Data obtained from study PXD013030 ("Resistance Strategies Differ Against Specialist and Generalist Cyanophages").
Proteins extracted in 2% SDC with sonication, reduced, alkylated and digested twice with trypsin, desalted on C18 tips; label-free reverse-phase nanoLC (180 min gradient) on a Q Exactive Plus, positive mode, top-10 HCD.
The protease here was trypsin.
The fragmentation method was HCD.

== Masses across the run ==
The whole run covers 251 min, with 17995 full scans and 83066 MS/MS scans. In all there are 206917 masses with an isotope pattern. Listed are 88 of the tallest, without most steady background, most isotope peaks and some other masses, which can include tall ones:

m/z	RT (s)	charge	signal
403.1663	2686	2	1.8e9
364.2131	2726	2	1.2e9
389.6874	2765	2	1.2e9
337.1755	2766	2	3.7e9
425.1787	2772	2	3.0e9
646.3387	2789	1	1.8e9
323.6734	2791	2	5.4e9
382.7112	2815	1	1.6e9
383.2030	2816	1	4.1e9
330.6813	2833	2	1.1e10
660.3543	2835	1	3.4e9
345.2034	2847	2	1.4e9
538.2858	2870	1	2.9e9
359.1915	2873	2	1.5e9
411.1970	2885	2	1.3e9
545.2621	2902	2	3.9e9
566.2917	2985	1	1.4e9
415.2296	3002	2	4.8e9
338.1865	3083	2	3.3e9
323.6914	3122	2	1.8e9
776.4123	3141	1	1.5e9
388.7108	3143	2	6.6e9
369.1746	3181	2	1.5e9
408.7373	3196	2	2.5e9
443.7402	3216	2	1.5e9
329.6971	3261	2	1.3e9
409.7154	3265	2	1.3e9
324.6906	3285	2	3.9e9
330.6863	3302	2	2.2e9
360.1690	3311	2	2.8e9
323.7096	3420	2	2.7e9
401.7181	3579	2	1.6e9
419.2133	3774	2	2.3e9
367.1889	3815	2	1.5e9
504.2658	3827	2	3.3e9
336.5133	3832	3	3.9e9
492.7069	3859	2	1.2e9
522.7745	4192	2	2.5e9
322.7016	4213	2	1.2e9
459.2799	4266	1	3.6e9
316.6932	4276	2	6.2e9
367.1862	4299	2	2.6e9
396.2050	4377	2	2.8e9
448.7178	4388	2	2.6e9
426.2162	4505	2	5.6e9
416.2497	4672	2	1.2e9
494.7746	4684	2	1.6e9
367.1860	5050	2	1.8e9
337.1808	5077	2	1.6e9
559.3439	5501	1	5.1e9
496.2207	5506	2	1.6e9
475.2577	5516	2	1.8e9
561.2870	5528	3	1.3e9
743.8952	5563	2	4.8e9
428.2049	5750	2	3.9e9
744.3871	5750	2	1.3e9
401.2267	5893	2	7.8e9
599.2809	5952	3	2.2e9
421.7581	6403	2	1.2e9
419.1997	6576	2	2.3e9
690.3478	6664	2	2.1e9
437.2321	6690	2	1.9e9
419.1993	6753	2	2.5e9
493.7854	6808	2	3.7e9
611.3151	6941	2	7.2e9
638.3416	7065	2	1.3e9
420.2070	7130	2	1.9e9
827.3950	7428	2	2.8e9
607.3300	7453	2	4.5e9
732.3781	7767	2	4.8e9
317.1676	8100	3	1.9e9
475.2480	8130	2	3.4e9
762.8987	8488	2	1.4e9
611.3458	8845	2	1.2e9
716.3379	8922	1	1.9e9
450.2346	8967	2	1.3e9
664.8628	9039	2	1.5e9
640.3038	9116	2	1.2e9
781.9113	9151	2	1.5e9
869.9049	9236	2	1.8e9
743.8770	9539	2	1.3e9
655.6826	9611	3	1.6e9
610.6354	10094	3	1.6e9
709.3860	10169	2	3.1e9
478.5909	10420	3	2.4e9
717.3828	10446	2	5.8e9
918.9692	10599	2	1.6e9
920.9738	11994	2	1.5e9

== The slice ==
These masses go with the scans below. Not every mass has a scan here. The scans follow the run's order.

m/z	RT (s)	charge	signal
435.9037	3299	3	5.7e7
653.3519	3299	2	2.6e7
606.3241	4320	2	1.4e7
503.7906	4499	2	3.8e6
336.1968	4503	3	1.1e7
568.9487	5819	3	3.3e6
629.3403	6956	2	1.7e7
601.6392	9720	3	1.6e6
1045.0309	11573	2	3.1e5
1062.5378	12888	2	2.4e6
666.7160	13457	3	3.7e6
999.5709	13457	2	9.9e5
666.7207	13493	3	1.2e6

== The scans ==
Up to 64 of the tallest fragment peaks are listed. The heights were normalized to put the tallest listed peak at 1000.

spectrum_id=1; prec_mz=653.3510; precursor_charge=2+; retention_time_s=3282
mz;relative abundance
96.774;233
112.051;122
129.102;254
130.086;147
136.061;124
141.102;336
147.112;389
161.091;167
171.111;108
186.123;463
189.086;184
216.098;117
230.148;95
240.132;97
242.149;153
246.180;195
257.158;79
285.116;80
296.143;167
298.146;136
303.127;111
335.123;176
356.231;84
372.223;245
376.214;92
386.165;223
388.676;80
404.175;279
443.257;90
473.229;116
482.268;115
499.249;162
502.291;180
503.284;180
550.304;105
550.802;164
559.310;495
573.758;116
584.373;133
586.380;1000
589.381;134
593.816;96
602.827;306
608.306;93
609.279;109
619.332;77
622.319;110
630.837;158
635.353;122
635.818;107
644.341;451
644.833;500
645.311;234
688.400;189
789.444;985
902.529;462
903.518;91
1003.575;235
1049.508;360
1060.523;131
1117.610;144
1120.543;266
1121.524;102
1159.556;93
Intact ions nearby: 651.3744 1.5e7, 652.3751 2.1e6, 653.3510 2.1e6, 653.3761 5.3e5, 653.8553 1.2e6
Peak identities:
ion	m/z
y1 +K	147.112
y2 +V	246.180
y4 +EQ	503.284
y5 +K[Carbamidomethyl]	688.400
y6 +T	789.444
y7 +I	902.529
y8 +T	1003.575
y8(2+)	502.291
y9 +N	1117.610
y9(2+)	559.310
y10(2+) +S	602.827
b2 +TS	189.086
b3 +N	303.127
b4 +T	404.175
b9	1060.523
y1-18	129.102
y1-17	130.086
y3-18	356.231
y7-17(2+)	443.257
y9-18(2+)	550.304
y9-17(2+)	550.802
b3-18	285.116
b4-18	386.165
b5-18	499.249
a2	161.091
precursor-18(2+)	644.341
precursor-17(2+)	644.833
internal-NT	216.098
Top candidate: TSNTITK[Carbamidomethyl]EQVK
Match probability: 75%

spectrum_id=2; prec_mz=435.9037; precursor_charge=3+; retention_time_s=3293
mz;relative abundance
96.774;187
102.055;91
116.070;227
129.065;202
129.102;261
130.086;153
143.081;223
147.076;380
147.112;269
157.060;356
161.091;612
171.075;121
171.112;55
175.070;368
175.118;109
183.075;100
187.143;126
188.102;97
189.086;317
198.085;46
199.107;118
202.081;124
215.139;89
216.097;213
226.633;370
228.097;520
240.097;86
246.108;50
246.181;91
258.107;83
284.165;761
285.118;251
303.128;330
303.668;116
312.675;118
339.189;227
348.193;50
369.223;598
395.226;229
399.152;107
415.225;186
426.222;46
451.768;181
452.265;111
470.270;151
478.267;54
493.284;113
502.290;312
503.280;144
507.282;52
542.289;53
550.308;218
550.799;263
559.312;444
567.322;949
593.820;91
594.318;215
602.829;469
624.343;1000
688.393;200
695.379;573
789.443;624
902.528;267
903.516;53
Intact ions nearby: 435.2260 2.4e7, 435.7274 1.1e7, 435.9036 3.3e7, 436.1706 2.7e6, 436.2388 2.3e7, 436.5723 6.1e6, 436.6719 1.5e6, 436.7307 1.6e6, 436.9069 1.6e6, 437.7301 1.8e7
Peak identities:
ion	m/z
y1 +K	147.112
y2 +V	246.181
y4 +EQ	503.280
y5 +K[Carbamidomethyl]	688.393
y6 +T	789.443
y6(2+)	395.226
y7 +I	902.528
y7(2+)	451.768
y8(2+) +T	502.290
y9(2+) +N	559.312
y10(2+) +S	602.829
b2 +TS	189.086
b3 +N	303.128
y1-18	129.102
y1-17	130.086
y8-18(2+)	493.284
y9-18(2+)	550.308
y9-17(2+)	550.799
y10-18(2+)	593.820
y10-17(2+)	594.318
b2-18	171.075
b3-18	285.118
a2	161.091
internal-K[Carbamidomethyl]EQV	542.289
E immonium	102.055
Top candidate: TSNTITK[Carbamidomethyl]EQVK
Match probability: 85%

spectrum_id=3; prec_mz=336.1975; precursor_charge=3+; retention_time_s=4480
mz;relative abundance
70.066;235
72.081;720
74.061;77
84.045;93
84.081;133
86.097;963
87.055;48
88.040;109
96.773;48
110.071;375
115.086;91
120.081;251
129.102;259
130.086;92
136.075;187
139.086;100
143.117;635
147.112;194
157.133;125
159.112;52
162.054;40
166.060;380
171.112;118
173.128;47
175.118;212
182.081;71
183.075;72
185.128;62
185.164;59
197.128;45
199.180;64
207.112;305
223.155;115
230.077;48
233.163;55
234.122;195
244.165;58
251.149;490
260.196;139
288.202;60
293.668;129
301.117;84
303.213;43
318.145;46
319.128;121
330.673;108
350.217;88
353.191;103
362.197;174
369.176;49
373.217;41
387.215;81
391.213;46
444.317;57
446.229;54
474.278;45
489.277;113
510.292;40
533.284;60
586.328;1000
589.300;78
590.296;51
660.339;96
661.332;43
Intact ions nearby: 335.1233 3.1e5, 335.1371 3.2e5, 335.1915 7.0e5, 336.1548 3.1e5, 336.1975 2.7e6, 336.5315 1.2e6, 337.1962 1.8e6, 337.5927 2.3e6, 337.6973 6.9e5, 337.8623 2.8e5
Peak identities:
ion	m/z
y1 +R	175.118
y2 +L	288.202
y5 +GGS	489.277
y6 +P	586.328
y6(2+)	293.668
y7(2+) +H	362.197
b2 +AV	171.112
y7-18(2+)	353.191
a2	143.117
internal-IH-28	223.155
internal-IH	251.149
internal-VIH	350.217
P immonium	70.066
V immonium	72.081
L/I immonium	86.097
H immonium	110.071
Top candidate: AVIHPGGSLR
Match probability: 99%

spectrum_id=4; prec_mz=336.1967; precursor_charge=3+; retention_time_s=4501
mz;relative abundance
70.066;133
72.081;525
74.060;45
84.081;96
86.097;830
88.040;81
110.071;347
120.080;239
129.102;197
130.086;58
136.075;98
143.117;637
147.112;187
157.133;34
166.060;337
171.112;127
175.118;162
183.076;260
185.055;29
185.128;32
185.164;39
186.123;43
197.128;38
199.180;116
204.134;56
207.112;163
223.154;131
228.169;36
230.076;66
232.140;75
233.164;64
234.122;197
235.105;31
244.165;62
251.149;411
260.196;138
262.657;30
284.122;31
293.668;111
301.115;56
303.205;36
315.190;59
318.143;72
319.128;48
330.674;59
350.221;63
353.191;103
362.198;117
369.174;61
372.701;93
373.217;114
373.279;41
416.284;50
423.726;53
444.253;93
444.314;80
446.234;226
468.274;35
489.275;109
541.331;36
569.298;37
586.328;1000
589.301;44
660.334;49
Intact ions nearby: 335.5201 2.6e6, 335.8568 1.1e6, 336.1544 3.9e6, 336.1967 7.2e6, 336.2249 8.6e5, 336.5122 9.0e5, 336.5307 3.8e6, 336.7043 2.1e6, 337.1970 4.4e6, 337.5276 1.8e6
The same precursor as scan 3 and at about the same time. The peaks in common include that scan's b2, y1, y5, y6, y6(2+) and y7(2+).
Peak identities:
ion	m/z
y1 +R	175.118
y5	489.275
y6 +P	586.328
y6(2+)	293.668
y7(2+) +H	362.198
y9(2+) +VI	468.274
b2 +AV	171.112
y6-17	569.298
y7-18(2+)	353.191
a2	143.117
internal-IH-28	223.154
internal-IH	251.149
P immonium	70.066
V immonium	72.081
L/I immonium	86.097
H immonium	110.071
Top candidate: AVIHPGGSLR
Match probability: 99%

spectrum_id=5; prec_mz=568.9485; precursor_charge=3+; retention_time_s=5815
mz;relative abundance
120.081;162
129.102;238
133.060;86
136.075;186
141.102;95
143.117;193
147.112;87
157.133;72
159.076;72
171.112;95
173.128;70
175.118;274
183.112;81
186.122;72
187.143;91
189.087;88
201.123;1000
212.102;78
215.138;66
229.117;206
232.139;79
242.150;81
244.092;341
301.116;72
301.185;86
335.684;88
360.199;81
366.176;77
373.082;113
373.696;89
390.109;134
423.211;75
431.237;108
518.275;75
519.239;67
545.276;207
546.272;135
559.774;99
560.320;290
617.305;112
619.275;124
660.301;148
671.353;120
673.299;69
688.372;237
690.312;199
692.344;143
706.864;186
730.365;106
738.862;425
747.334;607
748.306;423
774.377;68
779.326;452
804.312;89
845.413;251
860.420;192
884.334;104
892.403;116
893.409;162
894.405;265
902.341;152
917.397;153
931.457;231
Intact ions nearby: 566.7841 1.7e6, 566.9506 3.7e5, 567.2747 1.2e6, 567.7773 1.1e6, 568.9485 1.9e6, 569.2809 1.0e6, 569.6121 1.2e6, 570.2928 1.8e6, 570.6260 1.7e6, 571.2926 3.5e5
Peak identities: none made
Top candidate: unassigned

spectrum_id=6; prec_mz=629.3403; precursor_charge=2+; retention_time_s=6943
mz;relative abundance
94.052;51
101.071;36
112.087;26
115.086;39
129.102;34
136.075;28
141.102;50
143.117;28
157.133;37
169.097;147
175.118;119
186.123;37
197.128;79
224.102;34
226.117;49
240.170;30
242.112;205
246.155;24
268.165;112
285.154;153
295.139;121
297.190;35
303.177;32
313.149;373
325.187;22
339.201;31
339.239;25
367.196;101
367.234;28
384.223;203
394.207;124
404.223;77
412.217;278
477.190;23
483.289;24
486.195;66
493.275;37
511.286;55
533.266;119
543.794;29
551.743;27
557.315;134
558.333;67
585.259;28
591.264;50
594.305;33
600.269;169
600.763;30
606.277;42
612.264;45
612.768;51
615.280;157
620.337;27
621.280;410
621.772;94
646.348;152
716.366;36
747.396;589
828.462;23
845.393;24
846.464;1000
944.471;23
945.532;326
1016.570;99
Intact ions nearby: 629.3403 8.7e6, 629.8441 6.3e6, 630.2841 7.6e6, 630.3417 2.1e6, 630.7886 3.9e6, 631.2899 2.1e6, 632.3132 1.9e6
Peak identities:
ion	m/z
y1 +R	175.118
y2 +Q	303.177
y3 +T	404.223
y4 +E	533.266
y5 +I	646.348
y6 +T	747.396
y7 +V	846.464
y8 +V	945.532
y9 +A	1016.570
y10(2+) +P	557.315
b3 +SGP	242.112
b4 +A	313.149
b5 +V	412.217
b6 +V	511.286
y7-18	828.462
b3-18	224.102
b4-18	295.139
b5-18	394.207
b6-18	493.275
a4	285.154
a5	384.223
a6	483.289
precursor-18(2+)	620.337
internal-PA-28	141.102
internal-PA	169.097
internal-GPA	226.117
internal-PAV	268.165
internal-GPAV	325.187
internal-PAVV	367.234
Q immonium	101.071
R-17 immonium	112.087
Top candidate: SGPAVVTIETQR
Match probability: 99%

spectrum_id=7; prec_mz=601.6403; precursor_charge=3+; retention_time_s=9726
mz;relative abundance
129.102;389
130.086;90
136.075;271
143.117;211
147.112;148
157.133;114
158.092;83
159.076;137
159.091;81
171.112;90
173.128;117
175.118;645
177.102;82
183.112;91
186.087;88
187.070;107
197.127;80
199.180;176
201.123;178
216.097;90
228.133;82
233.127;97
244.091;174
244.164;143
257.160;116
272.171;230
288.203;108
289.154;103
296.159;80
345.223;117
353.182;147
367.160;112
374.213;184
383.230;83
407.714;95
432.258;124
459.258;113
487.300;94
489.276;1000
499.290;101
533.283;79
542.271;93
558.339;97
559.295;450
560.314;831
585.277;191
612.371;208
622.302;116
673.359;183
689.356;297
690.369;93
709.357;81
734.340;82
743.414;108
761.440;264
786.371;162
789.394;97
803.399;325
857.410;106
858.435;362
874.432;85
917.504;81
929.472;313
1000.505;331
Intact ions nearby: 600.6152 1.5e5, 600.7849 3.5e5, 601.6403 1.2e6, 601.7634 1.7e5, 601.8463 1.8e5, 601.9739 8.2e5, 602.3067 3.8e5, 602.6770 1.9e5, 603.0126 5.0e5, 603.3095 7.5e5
Peak identities:
ion	m/z
y1 +R	175.118
y3 +AV	345.223
y4 +S	432.258
y5 +G	489.276
y6 +A	560.314
y7 +E	689.356
y8 +N	803.399
y9 +A	874.432
b5	499.290
b6 +L	612.371
b7 +M	743.414
b8 +D	858.435
b9 +A	929.472
b10 +A	1000.505
b12(2+) +NE	622.302
y1-17	158.092
y2-17	257.160
y8-17	786.371
y9-17	857.410
internal-AV-28	143.117
internal-SA	159.076
internal-AV	171.112
internal-AN	186.087
internal-GE	187.070
internal-AGS	216.097
internal-NE	244.091
Top candidate: KLAGELMDAANEAGSAVR
Match probability: 99%

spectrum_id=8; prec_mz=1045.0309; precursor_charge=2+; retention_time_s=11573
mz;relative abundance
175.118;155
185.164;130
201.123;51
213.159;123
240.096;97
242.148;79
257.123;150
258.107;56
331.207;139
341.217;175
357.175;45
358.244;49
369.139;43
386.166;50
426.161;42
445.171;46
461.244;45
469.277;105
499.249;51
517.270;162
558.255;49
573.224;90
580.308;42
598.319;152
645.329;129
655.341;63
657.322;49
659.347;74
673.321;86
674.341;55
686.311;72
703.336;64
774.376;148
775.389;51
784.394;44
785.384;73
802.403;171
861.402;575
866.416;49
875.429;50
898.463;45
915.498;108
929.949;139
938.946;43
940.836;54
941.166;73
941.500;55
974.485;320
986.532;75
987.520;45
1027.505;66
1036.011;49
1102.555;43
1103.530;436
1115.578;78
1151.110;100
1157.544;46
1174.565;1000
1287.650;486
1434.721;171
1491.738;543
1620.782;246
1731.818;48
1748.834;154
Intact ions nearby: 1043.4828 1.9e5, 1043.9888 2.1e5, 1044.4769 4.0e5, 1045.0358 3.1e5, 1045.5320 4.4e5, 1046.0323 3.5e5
Peak identities:
ion	m/z
y1 +R	175.118
y3 +GV	331.207
y5 +GE	517.270
y6 +Q	645.329
y7 +E	774.376
y8 +S	861.402
y9 +I	974.485
y10 +E	1103.530
y11 +A	1174.565
y12 +I	1287.650
y13 +F	1434.721
y14 +G	1491.738
y15 +E	1620.782
y16 +Q	1748.834
y17(2+) +Q	938.946
b2 +VL	213.159
b3 +Q	341.217
b4 +Q	469.277
b5 +E	598.319
b6 +G	655.341
b7 +F	802.403
b8 +I	915.498
b9 +A	986.532
b10 +E	1115.578
y11-17	1157.544
y16-17	1731.818
y16-17(2+)	866.416
y17-18(2+)	929.949
b5-18	580.308
b7-18	784.394
b7-17	785.384
b8-17	898.463
a2	185.164
precursor-18(2+)	1036.011
internal-IS	201.123
internal-QE-18	240.096
internal-LQ	242.148
internal-QQ	257.123
internal-QE	258.107
internal-QQE	386.166
internal-LQQE	499.249
Top candidate: VLQQEGFIAEISEQGEGVR
Match probability: 99%

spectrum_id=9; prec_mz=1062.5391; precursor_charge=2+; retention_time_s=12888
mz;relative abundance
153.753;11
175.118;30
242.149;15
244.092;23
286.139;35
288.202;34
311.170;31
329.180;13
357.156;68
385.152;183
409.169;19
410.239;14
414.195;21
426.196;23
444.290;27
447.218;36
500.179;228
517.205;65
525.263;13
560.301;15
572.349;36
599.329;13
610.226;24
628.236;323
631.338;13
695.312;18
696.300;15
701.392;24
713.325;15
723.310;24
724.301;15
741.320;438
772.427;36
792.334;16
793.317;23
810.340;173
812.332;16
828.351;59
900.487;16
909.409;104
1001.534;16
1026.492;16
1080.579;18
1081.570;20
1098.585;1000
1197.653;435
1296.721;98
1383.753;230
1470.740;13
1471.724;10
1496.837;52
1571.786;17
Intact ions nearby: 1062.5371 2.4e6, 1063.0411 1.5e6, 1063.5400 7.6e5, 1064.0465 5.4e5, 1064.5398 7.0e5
Peak identities:
ion	m/z
y1 +R	175.118
y2 +L	288.202
y4 +GV	444.290
y5 +Q	572.349
y6 +E	701.392
y7 +A	772.427
y8 +Q	900.487
y9 +T	1001.534
y10 +P	1098.585
y11 +V	1197.653
y11(2+)	599.329
y12 +V	1296.721
y13 +S	1383.753
y14 +L	1496.837
b4	385.152
b5 +D	500.179
b6 +Q	628.236
b7 +L	741.320
b8 +S	828.351
b10 +VV	1026.492
y10-18	1080.579
b6-18	610.226
b7-18	723.310
b7-17	724.301
b8-18	810.340
b9-18	909.409
a4	357.156
a7	713.325
internal-QL	242.149
internal-DQ	244.092
internal-GLD	286.139
internal-QLS-18	311.170
internal-QLS	329.180
internal-GLDQ	414.195
Top candidate: C[Pyro-carbamidomethyl]AGLDQLSVVPTQAEQGVLR
Match probability: 70%

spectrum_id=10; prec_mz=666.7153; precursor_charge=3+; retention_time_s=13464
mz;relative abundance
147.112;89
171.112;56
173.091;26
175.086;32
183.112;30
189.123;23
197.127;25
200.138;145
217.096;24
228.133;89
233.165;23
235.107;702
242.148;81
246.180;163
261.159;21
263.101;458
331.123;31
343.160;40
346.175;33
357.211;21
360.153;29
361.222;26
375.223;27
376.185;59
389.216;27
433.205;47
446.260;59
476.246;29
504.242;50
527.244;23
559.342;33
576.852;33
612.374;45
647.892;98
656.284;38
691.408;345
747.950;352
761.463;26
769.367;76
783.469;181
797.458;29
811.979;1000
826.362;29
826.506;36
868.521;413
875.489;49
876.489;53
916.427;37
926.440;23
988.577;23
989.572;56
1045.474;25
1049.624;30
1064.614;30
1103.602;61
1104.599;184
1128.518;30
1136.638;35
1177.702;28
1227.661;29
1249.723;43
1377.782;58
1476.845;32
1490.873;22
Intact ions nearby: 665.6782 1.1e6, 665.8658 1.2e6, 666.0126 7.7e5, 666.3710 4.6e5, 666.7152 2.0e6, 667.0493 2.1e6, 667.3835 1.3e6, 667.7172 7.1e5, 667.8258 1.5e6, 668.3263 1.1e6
Peak identities:
ion	m/z
y1 +K	147.112
y2 +V	246.180
y3 +E	375.223
y4 +A	446.260
y5 +I	559.342
y8 +PAV	826.506
y11(2+) +AVR	576.852
y12(2+) +A	612.374
y13(2+) +A	647.892
y14(2+) +S	691.408
y15(2+) +L	747.950
y16(2+) +A	783.469
y17(2+) +G	811.979
y18(2+) +L	868.521
b2 +DF	263.101
b3 +L	376.185
b4 +G	433.205
b5 +A	504.242
y3-18	357.211
a2	235.107
a5	476.246
internal-LG	171.112
internal-FL-28	233.165
internal-LGA	242.148
internal-FL	261.159
internal-FLGA	389.216
Top candidate: DFLGALSAAAVRPAVIAEVK
Match probability: 99%

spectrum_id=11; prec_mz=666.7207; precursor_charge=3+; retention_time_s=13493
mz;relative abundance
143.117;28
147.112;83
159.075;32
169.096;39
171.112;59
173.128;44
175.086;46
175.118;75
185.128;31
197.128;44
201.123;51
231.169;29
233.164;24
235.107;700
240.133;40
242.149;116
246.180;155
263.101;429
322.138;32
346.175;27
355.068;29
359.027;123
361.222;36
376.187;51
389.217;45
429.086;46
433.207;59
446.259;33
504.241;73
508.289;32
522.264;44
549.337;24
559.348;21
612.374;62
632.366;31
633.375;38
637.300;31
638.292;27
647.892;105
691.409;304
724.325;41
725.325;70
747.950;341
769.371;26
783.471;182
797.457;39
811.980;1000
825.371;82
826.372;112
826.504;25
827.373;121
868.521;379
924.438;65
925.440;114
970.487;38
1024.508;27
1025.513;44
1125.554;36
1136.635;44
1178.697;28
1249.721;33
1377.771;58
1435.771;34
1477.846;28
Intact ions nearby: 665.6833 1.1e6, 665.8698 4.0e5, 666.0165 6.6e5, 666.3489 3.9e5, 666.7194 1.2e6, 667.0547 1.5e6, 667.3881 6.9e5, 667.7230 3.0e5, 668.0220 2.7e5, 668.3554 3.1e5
Same precursor as scan 10 and at about the same time. The peaks in common include scan 10's y8, y12(2+), y13(2+), y14(2+), y15(2+), y16(2+), y17(2+) and y18(2+).
Peak identities:
ion	m/z
y1 +K	147.112
y2 +V	246.180
y4 +AE	446.259
y5 +I	559.348
y8 +PAV	826.504
y12(2+)	612.374
y13(2+) +A	647.892
y14(2+) +S	691.409
y15(2+) +L	747.950
y16(2+) +A	783.471
y17(2+) +G	811.980
y18(2+) +L	868.521
b2 +DF	263.101
b3 +L	376.187
b4 +G	433.207
b5 +A	504.241
a2	235.107
internal-LG-28	143.117
internal-SA	159.075
internal-PA	169.096
internal-LG	171.112
internal-LS-28	173.128
internal-AL	185.128
internal-LS	201.123
internal-LGA	242.149
internal-FLGA	389.217
Top candidate: DFLGALSAAAVRPAVIAEVK
Match probability: 90%

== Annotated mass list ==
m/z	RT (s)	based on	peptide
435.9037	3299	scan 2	TSNTITK[Carbamidomethyl]EQVK
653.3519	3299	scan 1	TSNTITK[Carbamidomethyl]EQVK (uncertain)
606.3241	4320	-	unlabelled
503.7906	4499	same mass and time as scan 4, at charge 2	AVIHPGGSLR
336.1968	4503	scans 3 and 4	AVIHPGGSLR
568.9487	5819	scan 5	unlabelled
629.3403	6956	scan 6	SGPAVVTIETQR
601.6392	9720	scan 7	KLAGELMDAANEAGSAVR
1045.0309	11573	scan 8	VLQQEGFIAEISEQGEGVR
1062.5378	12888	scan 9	C[Pyro-carbamidomethyl]AGLDQLSVVPTQAEQGVLR (uncertain)
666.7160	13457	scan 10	DFLGALSAAAVRPAVIAEVK
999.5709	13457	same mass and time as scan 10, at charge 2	DFLGALSAAAVRPAVIAEVK
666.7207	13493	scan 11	DFLGALSAAAVRPAVIAEVK